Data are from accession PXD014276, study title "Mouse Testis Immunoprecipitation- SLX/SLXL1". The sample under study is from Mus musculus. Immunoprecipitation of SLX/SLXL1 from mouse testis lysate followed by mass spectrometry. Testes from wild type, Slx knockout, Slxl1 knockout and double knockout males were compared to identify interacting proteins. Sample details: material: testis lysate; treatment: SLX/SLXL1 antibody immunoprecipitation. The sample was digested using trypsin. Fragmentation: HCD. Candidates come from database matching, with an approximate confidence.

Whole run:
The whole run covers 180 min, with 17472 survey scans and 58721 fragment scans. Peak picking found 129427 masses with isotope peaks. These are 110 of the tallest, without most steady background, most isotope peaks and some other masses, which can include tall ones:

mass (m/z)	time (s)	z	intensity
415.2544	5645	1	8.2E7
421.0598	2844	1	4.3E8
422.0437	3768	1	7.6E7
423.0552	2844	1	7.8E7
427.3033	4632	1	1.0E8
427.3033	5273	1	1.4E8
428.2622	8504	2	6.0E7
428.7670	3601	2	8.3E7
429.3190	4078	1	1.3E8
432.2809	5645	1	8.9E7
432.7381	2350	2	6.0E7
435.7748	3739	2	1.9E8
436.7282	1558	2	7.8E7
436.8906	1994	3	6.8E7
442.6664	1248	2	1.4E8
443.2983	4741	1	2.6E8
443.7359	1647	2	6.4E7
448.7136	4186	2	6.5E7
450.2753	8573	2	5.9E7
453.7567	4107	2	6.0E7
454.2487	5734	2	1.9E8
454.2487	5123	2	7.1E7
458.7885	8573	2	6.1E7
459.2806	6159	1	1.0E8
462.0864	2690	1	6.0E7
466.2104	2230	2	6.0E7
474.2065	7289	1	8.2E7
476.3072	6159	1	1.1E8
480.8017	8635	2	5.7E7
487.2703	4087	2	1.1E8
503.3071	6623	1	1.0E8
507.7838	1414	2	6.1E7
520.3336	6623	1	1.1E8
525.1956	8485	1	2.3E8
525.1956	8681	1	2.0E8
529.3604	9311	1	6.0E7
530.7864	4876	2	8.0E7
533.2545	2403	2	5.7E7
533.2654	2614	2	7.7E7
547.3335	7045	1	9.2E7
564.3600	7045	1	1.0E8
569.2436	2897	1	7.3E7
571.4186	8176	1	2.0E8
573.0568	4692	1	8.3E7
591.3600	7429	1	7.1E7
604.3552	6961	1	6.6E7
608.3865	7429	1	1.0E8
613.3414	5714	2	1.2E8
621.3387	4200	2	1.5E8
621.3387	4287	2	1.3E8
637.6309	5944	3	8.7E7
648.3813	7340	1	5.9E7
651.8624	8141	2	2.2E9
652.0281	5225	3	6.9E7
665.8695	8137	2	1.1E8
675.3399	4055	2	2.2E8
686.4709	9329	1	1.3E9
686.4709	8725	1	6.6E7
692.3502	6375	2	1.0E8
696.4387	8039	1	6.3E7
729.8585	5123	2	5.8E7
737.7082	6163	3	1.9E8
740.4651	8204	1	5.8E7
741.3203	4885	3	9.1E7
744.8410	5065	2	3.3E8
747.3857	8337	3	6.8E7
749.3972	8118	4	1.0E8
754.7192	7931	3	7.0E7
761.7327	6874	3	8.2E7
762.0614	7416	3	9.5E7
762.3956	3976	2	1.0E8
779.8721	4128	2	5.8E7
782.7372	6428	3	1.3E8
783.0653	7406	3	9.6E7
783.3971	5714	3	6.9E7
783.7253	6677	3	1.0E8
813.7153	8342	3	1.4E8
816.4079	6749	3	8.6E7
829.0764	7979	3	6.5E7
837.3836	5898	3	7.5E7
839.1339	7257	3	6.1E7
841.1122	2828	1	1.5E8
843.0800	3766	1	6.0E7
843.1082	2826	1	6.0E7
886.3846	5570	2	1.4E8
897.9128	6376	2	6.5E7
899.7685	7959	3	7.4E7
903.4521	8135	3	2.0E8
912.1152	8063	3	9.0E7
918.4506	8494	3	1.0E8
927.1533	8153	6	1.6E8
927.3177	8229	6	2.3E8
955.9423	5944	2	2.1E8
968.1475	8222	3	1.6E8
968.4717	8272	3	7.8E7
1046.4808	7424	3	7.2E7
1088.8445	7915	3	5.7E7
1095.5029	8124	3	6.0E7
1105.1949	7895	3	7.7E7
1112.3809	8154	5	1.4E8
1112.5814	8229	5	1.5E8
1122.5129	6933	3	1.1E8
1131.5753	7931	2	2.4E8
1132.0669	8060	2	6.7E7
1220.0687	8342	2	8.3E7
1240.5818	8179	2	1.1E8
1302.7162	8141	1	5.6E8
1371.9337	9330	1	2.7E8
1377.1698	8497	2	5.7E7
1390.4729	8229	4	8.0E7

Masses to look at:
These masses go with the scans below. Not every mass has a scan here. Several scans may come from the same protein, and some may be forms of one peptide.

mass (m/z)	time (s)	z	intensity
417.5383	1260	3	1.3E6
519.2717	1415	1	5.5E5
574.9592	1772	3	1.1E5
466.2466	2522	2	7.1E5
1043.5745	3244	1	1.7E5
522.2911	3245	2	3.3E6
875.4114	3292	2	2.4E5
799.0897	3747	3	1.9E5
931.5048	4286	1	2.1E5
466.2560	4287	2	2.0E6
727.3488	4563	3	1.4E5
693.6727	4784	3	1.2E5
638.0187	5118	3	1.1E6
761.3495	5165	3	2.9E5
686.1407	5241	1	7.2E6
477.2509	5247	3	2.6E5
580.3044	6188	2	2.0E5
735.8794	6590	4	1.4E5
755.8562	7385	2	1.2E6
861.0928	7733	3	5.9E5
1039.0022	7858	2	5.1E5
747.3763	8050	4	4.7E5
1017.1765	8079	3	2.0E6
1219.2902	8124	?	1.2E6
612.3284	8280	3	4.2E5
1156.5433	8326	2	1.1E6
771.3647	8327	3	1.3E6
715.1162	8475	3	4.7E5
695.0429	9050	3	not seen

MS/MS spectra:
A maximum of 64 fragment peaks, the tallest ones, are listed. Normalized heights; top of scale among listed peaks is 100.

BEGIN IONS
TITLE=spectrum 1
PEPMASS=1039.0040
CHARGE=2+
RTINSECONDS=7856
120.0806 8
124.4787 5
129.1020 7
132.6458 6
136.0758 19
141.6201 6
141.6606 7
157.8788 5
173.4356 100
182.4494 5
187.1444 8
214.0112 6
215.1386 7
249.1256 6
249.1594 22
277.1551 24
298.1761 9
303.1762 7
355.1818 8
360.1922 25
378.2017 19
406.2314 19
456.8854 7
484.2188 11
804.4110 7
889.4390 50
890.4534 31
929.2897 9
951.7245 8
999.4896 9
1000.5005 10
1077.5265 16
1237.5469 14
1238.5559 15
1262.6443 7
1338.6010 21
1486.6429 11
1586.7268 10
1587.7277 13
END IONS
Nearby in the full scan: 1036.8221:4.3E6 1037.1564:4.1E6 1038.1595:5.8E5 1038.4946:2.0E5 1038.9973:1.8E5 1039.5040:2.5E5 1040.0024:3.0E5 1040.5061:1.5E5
What it could be:
1) YLTLTFTC(+57.02)STPWAESATK - 90%
From: Dipeptidase 3 (Dpep3, Q9DA79)
Peak annotations: imm F 120.0806 | y1-H2O 129.1020 | imm Y 136.0758 | int(LT-CO) 187.1444 | int(LT) 215.1386 | int(TF) 249.1256 | a2 249.1594 | b2 277.1551 | b3-H2O 360.1922 | b3 378.2017 | y4 406.2314 | int(PWAE) 484.2188 | y8 889.4390 | b8 1000.5005 | y10 1077.5265 | y11 1237.5469 | y11 13C 1238.5559 | y12 1338.6010 | y14 1586.7268 | y14 13C 1587.7277

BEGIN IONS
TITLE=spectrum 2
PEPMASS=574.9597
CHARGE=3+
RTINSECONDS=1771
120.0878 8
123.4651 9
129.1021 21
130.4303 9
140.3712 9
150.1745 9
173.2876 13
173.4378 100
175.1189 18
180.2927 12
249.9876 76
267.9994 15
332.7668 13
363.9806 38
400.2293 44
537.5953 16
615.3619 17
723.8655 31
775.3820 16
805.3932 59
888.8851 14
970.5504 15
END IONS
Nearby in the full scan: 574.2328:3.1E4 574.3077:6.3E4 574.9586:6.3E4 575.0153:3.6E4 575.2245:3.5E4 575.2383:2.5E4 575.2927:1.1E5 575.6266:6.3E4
What it could be:
1) IYERPSTTC(+57.02)SKPQR - 90%
From: Katanin p80 WD40 repeat-containing subunit B1 (Katnb1, Q8BG40)
Peak annotations: y1 175.1189 | y3 400.2293 | y5 615.3619 | y12²⁺ 723.8655 | y6 775.3820 | y13²⁺ 805.3932

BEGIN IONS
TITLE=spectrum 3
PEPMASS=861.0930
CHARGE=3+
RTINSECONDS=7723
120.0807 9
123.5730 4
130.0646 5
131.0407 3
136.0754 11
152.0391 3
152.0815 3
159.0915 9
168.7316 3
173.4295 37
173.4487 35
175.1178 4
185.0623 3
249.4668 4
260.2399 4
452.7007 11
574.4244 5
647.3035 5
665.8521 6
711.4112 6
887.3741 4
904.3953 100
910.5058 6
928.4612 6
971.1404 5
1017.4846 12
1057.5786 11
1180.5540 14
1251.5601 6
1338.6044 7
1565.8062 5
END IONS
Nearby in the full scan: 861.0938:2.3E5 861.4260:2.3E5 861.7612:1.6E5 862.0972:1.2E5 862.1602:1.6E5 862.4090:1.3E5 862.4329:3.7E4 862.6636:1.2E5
What it could be:
1) LRDGLVGAQFWSAYIPC(+57.02)QTQDR - 90%
From: Dipeptidase 3 (Dpep3, Q9DA79)
Peak annotations: imm F 120.0807 | imm Y 136.0754 | imm W 159.0915 | y1 175.1178 | y7²⁺ 452.7007 | y5 647.3035 | b12²⁺ 665.8521 | b7 711.4112 | y7-NH3 887.3741 | y7 904.3953 | b9 910.5058 | y8 1017.4846 | b10 1057.5786 | y9 1180.5540 | y10 1251.5601 | y11 1338.6044

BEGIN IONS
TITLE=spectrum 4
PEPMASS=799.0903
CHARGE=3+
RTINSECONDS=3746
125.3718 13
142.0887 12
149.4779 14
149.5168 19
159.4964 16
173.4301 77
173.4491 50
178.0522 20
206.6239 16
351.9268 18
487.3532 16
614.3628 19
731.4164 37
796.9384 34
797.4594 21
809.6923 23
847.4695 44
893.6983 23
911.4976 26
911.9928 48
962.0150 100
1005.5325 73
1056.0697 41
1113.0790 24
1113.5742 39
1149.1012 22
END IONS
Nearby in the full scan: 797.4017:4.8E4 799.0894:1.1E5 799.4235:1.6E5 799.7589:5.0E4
What it could be:
1) VANTSTQTMGPR(+14.02)PAAAAAAATPAVR - 35%
From: Polyadenylate-binding protein 1 (Pabpc1, P29341), if the peptide is right
Peak annotations: y6 614.3628 | y16²⁺ 731.4164 | y17²⁺ 796.9384 | y18²⁺ 847.4695 | y19²⁺ 911.4976 | y19²⁺ 13C 911.9928 | y20²⁺ 962.0150 | y21²⁺ 1005.5325 | y23²⁺ 1113.0790 | y23²⁺ 13C 1113.5742

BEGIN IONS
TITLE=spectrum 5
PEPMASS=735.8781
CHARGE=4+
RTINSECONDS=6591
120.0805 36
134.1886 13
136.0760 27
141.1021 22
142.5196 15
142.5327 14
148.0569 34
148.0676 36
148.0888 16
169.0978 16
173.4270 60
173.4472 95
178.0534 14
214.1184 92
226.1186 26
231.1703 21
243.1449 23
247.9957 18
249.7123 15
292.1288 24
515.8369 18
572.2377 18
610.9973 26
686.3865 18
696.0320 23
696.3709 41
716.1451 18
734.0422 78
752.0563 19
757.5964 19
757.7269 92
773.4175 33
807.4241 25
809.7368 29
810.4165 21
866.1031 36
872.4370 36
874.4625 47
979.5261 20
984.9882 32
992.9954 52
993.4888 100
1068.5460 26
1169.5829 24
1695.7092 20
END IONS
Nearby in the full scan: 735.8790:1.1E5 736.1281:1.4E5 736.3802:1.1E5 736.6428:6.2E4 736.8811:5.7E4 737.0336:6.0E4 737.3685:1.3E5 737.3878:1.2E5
What it could be:
1) VNLWSINKPNC(+57.02)IMSLTGHTSPVESVR selected as M+1 - 90%
From: Katanin p80 WD40 repeat-containing subunit B1 (Katnb1, Q8BG40)
Peak annotations: b2 214.1184 | y6 686.3865 | b6-NH3 696.3709 | b20³⁺ 752.0563 | y7 773.4175 | y15²⁺ 807.4241 | y22³⁺ 809.7368 | b7-NH3 810.4165 | y8 874.4625 | y18²⁺ 992.9954 | y18²⁺ 13C 993.4888 | y10 1068.5460 | y11 1169.5829

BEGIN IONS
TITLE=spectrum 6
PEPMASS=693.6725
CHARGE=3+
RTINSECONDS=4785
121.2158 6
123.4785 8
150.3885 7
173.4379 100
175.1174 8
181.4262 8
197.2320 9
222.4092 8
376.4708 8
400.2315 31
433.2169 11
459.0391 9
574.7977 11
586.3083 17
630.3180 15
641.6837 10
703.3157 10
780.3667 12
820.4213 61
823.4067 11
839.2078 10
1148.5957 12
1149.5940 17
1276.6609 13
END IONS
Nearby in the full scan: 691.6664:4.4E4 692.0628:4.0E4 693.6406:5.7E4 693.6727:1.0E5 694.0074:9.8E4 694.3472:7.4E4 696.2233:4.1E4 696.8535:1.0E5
What it could be:
1) SSQGSQDLQGTGLPHWPQR - 90%
From: Radial spoke head protein 6 homolog A (Rsph6a, Q8CDR2)
Peak annotations: y1 175.1174 | y3 400.2315 | y10²⁺ 574.7977 | y4 586.3083 | y11-NH3²⁺ 630.3180 | y6 820.4213 | y10 1148.5957 | y10 13C 1149.5940 | y11 1276.6609

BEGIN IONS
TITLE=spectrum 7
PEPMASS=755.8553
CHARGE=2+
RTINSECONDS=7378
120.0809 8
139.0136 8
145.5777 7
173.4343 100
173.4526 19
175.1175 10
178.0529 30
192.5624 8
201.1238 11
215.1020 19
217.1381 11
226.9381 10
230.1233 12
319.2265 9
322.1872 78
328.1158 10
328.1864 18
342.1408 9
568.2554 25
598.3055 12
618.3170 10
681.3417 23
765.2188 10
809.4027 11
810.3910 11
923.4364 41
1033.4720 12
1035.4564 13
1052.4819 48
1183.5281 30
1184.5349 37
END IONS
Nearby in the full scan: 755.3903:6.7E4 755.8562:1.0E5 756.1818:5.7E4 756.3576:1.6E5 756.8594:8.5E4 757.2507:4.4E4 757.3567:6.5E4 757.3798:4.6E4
What it could be:
1) VDIMENQIMDFR - 99%
From: Glutathione S-transferase Mu 5 (Gstm5, P48774)
Peak annotations: imm F 120.0809 | y1 175.1175 | b2 215.1020 | y2 322.1872 | b3 328.1864 | y4 568.2554 | y5 681.3417 | y6 809.4027 | y7 923.4364 | y8-NH3 1035.4564 | y8 1052.4819 | y9 1183.5281 | y9 13C 1184.5349

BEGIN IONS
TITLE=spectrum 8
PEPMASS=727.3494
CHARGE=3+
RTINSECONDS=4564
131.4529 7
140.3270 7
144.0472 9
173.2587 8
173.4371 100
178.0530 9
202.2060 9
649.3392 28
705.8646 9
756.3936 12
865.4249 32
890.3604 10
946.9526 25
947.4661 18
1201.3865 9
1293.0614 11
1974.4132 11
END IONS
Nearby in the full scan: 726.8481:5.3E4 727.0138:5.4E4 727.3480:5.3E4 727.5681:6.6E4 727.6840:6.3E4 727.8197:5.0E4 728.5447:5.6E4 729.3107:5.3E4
What it could be:
1) ASQYSMVDTRPALEPTC(+57.02)PR selected as M+1 - 60%
From: Gene model 57858 (Gm57858, E9PVZ3), if the peptide is right
Peak annotations: y11²⁺ 649.3392 | y13²⁺ 756.3936 | y15²⁺ 865.4249 | y16²⁺ 946.9526

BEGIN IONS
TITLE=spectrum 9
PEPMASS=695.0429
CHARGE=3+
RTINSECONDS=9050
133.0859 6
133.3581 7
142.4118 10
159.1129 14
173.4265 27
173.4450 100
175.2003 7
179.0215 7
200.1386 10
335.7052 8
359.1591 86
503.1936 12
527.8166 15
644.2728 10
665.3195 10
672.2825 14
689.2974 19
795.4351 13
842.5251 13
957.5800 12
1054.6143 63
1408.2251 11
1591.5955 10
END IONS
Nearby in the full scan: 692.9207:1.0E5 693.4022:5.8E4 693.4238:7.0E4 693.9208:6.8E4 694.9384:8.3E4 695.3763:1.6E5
What it could be:
1) SVC(+57.02)DNLLNIPDDILQLLK - 60%
From: Dipeptidase 3 (Dpep3, Q9DA79), if the peptide is right
Peak annotations: a2 159.1129 | int(C(+57.02)DNL) 503.1936 | y9²⁺ 527.8166 | b6-NH3 672.2825 | b6 689.2974 | y7 842.5251 | y8 957.5800 | y9 1054.6143

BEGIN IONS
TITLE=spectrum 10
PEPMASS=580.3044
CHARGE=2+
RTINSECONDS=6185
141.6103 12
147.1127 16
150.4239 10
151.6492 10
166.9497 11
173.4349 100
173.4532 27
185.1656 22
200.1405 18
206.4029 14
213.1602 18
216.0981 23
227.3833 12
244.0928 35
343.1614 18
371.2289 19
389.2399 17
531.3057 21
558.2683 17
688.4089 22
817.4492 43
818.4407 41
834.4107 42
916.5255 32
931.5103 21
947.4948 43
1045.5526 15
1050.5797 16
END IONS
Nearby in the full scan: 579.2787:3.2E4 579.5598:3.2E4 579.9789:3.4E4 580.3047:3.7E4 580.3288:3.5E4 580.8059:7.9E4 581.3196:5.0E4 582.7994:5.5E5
What it could be:
1) NEVEWIELK - 99%
From: Predicted gene 1096 (Gm1096, A0ABA7IXB7)
Peak annotations: y1 147.1127 | a2 216.0981 | b2 244.0928 | b3 343.1614 | y3-H2O 371.2289 | y3 389.2399 | y5 688.4089 | y6 817.4492 | y7 916.5255 | y8 1045.5526

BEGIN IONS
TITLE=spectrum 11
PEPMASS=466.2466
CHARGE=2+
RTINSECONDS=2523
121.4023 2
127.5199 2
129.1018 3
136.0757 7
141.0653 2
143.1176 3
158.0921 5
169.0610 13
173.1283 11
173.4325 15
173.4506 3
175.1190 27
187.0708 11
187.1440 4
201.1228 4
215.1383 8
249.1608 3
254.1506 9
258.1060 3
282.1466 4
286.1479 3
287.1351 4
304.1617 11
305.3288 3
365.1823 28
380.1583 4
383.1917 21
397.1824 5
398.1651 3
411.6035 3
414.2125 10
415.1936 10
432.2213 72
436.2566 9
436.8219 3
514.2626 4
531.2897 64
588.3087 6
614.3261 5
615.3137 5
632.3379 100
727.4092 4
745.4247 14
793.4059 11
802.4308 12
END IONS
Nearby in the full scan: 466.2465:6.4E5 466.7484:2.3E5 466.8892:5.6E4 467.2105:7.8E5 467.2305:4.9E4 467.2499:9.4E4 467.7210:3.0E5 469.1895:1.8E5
What it could be:
1) EGLTVQER - 99%
From: Isoform 2 of Myosin phosphatase Rho-interacting protein (Mprip, P97434-2) (or a close relative)
Peak annotations: y1-NH3 158.0921 | b2-H2O 169.0610 | int(TV-CO) 173.1283 | y1 175.1190 | b2 187.0708 | int(LT-CO) 187.1440 | int(TV) 201.1228 | int(LT) 215.1383 | b3-H2O 282.1466 | y2-H2O 286.1479 | y2-NH3 287.1351 | y2 304.1617 | b4-H2O 383.1917 | y3-H2O 414.2125 | y3-NH3 415.1936 | y3 432.2213 | y4-NH3 514.2626 | y4 531.2897 | y5-H2O 614.3261 | y5-NH3 615.3137 | y5 632.3379 | y6-H2O 727.4092 | y6 745.4247

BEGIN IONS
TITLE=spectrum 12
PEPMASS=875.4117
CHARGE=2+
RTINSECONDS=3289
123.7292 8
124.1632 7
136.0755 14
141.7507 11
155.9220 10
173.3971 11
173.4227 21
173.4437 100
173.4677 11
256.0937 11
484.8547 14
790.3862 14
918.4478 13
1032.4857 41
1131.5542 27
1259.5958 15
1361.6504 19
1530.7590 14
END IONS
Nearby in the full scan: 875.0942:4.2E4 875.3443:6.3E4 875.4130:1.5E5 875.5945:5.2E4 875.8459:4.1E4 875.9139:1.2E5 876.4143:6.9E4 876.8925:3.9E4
What it could be:
1) SNSTTQVNQSWTGSPR - 90%
Peak annotations: y7 790.3862 | y8 918.4478 | y9 1032.4857 | y10 1131.5542 | y11 1259.5958

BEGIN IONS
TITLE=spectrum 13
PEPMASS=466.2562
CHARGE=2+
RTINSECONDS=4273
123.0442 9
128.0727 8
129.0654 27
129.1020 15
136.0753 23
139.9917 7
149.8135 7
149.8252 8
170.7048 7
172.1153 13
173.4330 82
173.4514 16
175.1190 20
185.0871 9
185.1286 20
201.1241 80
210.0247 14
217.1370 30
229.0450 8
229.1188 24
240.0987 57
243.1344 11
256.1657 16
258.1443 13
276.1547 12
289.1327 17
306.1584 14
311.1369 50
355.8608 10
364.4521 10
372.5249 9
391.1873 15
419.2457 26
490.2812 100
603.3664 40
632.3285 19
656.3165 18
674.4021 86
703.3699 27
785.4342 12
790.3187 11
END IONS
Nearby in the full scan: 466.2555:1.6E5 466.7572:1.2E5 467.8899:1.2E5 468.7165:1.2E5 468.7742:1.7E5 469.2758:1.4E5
What it could be:
1) EQALALMR - 99%
From: Dipeptidase 3 (Dpep3, Q9DA79)
Peak annotations: y1 175.1190 | int(AL) 185.1286 | b2-H2O 240.0987 | int(ALA) 256.1657 | y2-NH3 289.1327 | y2 306.1584 | b3-H2O 311.1369 | y3 419.2457 | y4 490.2812 | y5 603.3664 | y6 674.4021 | y7-NH3 785.4342

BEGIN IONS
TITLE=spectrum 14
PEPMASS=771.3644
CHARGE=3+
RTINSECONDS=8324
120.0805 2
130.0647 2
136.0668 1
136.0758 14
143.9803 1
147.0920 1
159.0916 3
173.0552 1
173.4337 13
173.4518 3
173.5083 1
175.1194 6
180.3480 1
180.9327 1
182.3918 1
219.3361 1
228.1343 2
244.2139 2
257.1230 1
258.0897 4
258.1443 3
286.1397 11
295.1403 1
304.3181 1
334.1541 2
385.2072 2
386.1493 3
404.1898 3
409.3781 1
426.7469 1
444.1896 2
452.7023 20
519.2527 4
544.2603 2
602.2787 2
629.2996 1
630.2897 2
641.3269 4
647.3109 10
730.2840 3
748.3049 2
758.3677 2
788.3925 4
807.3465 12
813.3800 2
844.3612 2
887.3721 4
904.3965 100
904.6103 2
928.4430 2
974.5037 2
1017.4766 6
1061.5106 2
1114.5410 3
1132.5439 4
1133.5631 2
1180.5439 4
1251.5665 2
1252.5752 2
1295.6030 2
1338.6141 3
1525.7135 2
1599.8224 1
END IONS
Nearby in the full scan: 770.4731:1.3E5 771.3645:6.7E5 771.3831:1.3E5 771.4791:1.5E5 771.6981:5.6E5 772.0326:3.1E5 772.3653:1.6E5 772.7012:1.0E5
Against scan 3, the neutral mass is about 269.19 Da lighter. The peaks in common include that scan's y1, y5, y7, y7²⁺, y8, y9, y10 and y11. Shifted by that mass: that scan's b9 to 641.3269 (b7 here), b10 to 788.3925 (b8 here).
What it could be:
1) DGLVGAQFWSAYIPC(+57.02)QTQDR - 99%
From: Dipeptidase 3 (Dpep3, Q9DA79)
Peak annotations: imm F 120.0805 | imm Y 136.0758 | imm W 159.0916 | b2 173.0552 | y1 175.1194 | int(VGA) 228.1343 | int(GAQ) 257.1230 | int(PC(+57.02)) 258.0897 | a3 258.1443 | b3 286.1397 | int(FW) 334.1541 | b4 385.2072 | int(PC(+57.02)Q) 386.1493 | y7-NH3²⁺ 444.1896 | y7²⁺ 452.7023 | y4 519.2527 | y5-H2O 629.2996 | y5-NH3 630.2897 | b7 641.3269 | y5 647.3109 | int(PC(+57.02)QTQD) 730.2840 | b8 788.3925 | y6 807.3465 | y7-NH3 887.3721 | y7 904.3965 | y8 1017.4766 | b10 1061.5106 | b11-H2O 1114.5410 | b11 1132.5439 | y9 1180.5439 | y10 1251.5665 | y10 13C 1252.5752 | b12 1295.6030 | y11 1338.6141

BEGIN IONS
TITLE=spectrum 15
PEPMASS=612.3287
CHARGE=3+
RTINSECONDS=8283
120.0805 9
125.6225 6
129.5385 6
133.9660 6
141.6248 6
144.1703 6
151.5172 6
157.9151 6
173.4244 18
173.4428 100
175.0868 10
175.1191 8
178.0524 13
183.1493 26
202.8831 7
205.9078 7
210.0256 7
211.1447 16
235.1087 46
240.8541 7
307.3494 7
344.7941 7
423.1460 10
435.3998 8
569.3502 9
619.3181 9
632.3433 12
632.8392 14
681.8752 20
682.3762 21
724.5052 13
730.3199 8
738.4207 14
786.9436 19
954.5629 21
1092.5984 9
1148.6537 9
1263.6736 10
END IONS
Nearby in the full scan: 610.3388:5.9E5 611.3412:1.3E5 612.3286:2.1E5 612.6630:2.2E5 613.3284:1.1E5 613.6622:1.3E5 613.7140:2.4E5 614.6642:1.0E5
What it could be:
1) DFPLVDGHN(+0.98)DLPLLLR - 95%
From: Dipeptidase 3 (Dpep3, Q9DA79)
Peak annotations: imm F 120.0805 | y1 175.1191 | a2 235.1087 | int(PLVDGH) 619.3181 | y11²⁺ 632.3433 | y11²⁺ 13C 632.8392 | y12²⁺ 681.8752 | y12²⁺ 13C 682.3762 | y6 724.5052 | y13²⁺ 738.4207 | y14²⁺ 786.9436 | y8 954.5629 | y10 1148.6537 | y11 1263.6736

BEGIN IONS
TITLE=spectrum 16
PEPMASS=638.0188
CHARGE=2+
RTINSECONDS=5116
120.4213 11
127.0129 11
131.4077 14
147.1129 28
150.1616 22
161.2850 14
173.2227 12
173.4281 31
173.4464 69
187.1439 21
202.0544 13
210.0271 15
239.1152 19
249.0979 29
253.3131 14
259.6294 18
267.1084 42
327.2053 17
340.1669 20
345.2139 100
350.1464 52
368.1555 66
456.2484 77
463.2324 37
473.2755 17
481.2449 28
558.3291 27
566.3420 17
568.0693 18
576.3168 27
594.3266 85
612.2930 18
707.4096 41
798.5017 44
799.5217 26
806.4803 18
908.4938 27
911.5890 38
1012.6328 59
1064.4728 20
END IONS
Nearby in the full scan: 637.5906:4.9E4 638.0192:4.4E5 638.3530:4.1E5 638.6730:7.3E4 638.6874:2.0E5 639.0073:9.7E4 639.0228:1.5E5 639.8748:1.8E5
What it could be: no peptide assigned

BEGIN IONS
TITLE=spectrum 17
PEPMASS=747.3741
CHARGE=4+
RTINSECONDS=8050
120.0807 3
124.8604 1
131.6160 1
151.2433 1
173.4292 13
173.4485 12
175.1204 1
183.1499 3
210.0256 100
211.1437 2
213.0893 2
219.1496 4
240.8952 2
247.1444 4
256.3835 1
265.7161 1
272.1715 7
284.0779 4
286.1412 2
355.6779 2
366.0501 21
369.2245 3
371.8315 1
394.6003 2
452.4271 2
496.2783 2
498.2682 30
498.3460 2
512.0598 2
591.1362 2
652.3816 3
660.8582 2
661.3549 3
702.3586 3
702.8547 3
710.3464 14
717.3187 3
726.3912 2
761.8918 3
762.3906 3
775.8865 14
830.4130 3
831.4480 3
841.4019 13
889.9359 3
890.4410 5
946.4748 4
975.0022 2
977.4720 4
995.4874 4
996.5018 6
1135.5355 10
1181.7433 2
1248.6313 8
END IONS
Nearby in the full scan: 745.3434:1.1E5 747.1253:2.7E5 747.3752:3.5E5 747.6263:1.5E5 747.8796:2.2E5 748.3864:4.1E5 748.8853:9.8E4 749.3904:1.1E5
What it could be:
1) DDPSLHLRPSDLGFMPIVGEVPDPEPR selected as M+1 - 90%
From: Radial spoke head protein 6 homolog A (Rsph6a, Q8CDR2)
Peak annotations: imm F 120.0807 | y1 175.1204 | y2 272.1715 | int(DLG) 286.1412 | y6²⁺ 355.6779 | int(PIVGE) 496.2783 | y4 498.2682 | b13²⁺ 702.3586 | b13²⁺ 13C 702.8547 | y6 710.3464 | b14²⁺ 775.8865 | b15²⁺ 841.4019 | b16²⁺ 889.9359 | b16²⁺ 13C 890.4410 | b17²⁺ 946.4748 | y9-H2O 977.4720 | y9 995.4874

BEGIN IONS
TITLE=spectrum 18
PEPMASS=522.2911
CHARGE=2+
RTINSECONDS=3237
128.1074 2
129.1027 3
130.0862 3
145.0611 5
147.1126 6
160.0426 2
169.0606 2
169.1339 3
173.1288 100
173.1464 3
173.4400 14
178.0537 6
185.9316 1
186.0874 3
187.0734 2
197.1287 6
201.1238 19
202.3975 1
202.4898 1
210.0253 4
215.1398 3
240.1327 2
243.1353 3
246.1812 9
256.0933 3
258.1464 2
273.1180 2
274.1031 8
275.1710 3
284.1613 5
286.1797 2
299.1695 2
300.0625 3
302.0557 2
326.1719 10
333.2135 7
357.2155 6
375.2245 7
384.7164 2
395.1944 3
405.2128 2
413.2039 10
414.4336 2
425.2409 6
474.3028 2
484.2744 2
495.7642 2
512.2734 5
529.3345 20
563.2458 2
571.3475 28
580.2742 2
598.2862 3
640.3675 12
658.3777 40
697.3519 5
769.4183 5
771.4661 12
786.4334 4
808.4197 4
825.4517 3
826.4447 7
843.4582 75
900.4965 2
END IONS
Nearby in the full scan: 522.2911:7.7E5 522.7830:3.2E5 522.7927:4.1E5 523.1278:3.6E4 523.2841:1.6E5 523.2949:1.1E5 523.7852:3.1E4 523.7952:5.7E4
What it could be:
1) SLGQSPVEVK - 99%
From: Dipeptidase 3 (Dpep3, Q9DA79)
Peak annotations: y1-H2O 129.1027 | y1-NH3 130.0862 | y1 147.1126 | int(PV-CO) 169.1339 | a2 173.1288 | int(GQ) 186.0874 | int(PV) 197.1287 | b2 201.1238 | b3-H2O 240.1327 | y2 246.1812 | b3 258.1464 | int(GQS) 273.1180 | int(SPV) 284.1613 | y5²⁺ 286.1797 | int(LGQ) 299.1695 | int(PVE) 326.1719 | y3-H2O 357.2155 | y3 375.2245 | y7-H2O²⁺ 384.7164 | int(SPVE) 413.2039 | int(PVEV) 425.2409 | y5 571.3475 | y6-H2O 640.3675 | y6 658.3777 | y7-NH3 769.4183 | y7 786.4334 | y8-H2O 825.4517 | y8 843.4582

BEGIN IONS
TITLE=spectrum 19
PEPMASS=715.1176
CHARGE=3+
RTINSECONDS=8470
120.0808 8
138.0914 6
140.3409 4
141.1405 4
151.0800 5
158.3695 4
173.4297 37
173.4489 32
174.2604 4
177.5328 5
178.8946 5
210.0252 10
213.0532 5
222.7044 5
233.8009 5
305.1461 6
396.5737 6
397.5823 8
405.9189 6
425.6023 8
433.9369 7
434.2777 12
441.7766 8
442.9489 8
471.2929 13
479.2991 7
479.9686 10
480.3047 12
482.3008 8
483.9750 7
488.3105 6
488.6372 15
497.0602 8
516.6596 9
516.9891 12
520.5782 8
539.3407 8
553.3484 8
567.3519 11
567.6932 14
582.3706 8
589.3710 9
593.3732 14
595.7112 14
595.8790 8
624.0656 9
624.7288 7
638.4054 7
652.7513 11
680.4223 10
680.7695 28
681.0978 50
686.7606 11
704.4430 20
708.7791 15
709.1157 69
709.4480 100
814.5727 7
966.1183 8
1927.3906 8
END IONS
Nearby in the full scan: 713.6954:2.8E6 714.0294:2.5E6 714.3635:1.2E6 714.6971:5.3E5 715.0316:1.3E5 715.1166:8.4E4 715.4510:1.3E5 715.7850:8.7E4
What it could be: no peptide assigned

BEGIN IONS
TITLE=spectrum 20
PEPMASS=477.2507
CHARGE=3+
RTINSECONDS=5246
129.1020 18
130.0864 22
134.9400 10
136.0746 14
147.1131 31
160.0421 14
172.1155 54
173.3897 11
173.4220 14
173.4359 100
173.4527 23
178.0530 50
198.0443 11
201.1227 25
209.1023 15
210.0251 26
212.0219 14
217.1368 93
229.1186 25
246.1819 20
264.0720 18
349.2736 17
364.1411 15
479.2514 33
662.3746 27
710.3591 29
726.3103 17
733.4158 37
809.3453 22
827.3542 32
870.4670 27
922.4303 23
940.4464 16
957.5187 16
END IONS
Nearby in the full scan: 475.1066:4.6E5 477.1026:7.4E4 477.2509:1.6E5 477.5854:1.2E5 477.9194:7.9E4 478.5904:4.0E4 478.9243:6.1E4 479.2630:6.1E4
What it could be:
1) MIDLSHASDTLVK - 99%
From: Dipeptidase 3 (Dpep3, Q9DA79)
Peak annotations: y1-H2O 129.1020 | y1-NH3 130.0864 | y1 147.1131 | a2 217.1368 | y2 246.1819 | y9²⁺ 479.2514 | y6 662.3746 | y7 733.4158 | y8 870.4670 | y9 957.5187

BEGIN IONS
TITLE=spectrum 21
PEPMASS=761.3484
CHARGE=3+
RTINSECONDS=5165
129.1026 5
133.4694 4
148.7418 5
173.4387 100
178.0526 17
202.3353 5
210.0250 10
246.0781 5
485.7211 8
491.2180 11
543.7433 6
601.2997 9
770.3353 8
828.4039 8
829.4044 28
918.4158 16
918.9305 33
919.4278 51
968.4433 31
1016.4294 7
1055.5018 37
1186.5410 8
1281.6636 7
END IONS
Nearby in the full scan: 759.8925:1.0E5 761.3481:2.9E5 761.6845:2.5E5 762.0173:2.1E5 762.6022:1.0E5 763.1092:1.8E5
What it could be:
1) LDTLRDDPEMQPTYEMAEK - 90%
From: Radial spoke head protein 6 homolog A (Rsph6a, Q8CDR2)
Peak annotations: y1-H2O 129.1026 | y6 770.3353 | b7 829.4044 | y8 968.4433 | b9 1055.5018 | b10 1186.5410

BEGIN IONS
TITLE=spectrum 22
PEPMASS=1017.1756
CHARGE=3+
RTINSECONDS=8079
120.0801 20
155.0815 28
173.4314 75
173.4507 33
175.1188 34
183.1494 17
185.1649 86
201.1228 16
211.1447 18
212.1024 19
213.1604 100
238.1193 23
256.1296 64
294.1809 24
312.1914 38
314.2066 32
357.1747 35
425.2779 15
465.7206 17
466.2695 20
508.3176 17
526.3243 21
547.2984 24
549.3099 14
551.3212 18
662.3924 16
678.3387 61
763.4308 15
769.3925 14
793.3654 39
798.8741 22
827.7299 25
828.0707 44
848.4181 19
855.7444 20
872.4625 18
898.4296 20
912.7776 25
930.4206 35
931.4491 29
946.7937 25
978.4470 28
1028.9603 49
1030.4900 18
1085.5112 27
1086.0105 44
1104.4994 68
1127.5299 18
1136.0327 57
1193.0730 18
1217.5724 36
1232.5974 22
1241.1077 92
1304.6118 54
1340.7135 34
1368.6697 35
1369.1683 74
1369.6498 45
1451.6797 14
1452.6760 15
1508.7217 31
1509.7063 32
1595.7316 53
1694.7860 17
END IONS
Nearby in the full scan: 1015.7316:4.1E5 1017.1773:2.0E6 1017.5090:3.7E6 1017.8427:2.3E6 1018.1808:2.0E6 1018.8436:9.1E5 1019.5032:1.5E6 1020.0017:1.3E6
What it could be:
1) LVTPTPGLTLTC(+57.02)TVSGFSLSSYDMGW(+3.99)VR - 75%
Peak annotations: imm F 120.0801 | y1 175.1188 | a2 185.1649 | b2 213.1604 | int(TPG-H2O) 238.1193 | int(TPG) 256.1296 | b3 314.2066 | y7²⁺ 465.7206 | int(PTPGL) 466.2695 | y16²⁺ 898.4296 | y25³⁺ 912.7776 | y7 930.4206 | y17²⁺ 978.4470 | y18²⁺ 1028.9603 | y19²⁺ 1085.5112 | y19²⁺ 13C 1086.0105 | y9 1104.4994 | y20-NH3²⁺ 1127.5299 | y20²⁺ 1136.0327 | y10 1217.5724 | y11 1304.6118 | y25²⁺ 1368.6697 | y25²⁺ 13C 1369.1683 | y12 1451.6797 | y12 13C 1452.6760 | y13 1508.7217 | y14 1595.7316 | y15 1694.7860

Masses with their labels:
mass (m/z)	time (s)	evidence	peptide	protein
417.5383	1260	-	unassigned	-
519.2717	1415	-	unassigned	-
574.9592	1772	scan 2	IYERPSTTC(+57.02)SKPQR	Katnb1
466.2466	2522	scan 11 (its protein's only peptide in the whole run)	EGLTVQER	Mprip (or a close relative) (rests on one peptide)
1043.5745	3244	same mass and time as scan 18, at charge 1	SLGQSPVEVK	Dpep3
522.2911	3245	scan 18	SLGQSPVEVK	Dpep3
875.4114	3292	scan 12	SNSTTQVNQSWTGSPR	-
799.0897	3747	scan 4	VANTSTQTMGPR(+14.02)PAAAAAAATPAVR (only a guess)	Pabpc1, if the peptide is right
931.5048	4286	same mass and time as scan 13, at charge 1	EQALALMR	Dpep3
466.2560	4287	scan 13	EQALALMR	Dpep3
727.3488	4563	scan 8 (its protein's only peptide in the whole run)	ASQYSMVDTRPALEPTC(+57.02)PR selected as M+1 (uncertain)	Gene model 57858 (E9PVZ3), if the peptide is right (rests on one peptide)
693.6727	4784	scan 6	SSQGSQDLQGTGLPHWPQR	Rsph6a
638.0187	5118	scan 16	unassigned	-
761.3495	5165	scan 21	LDTLRDDPEMQPTYEMAEK	Rsph6a
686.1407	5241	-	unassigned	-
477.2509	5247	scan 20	MIDLSHASDTLVK	Dpep3
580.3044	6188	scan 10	NEVEWIELK	Predicted gene 1096 (A0ABA7IXB7)
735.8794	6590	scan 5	VNLWSINKPNC(+57.02)IMSLTGHTSPVESVR selected as M+1	Katnb1
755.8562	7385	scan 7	VDIMENQIMDFR	Gstm5
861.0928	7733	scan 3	LRDGLVGAQFWSAYIPC(+57.02)QTQDR	Dpep3
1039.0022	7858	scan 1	YLTLTFTC(+57.02)STPWAESATK	Dpep3
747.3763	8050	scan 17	DDPSLHLRPSDLGFMPIVGEVPDPEPR selected as M+1	Rsph6a
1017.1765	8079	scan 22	LVTPTPGLTLTC(+57.02)TVSGFSLSSYDMGW(+3.99)VR (uncertain)	-
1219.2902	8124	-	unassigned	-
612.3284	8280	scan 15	DFPLVDGHN(+0.98)DLPLLLR	Dpep3
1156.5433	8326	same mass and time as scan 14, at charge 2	DGLVGAQFWSAYIPC(+57.02)QTQDR	Dpep3
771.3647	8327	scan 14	DGLVGAQFWSAYIPC(+57.02)QTQDR	Dpep3
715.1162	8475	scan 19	unassigned	-
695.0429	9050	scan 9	SVC(+57.02)DNLLNIPDDILQLLK (uncertain)	Dpep3, if the peptide is right

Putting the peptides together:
- Scans 1, 3, 13, 14, 15, 18 and 20: 7 peptides of Dipeptidase 3 (Dpep3, Q9DA79). These scans cover residues 79-102, 127-148, 215-232, 261-273 and 412-421 of its 493 residues. Scan 9 may belong here too.
- Scans 2 and 5: 2 peptides of Katanin p80 WD40 repeat-containing subunit B1 (Katnb1, Q8BG40). These scans cover residues 45-70 and 336-349 of its 658 residues.
- Scans 6, 17 and 21: 3 peptides of Radial spoke head protein 6 homolog A (Rsph6a, Q8CDR2). These scans cover residues 51-69, 162-188 and 249-267 of its 708 residues.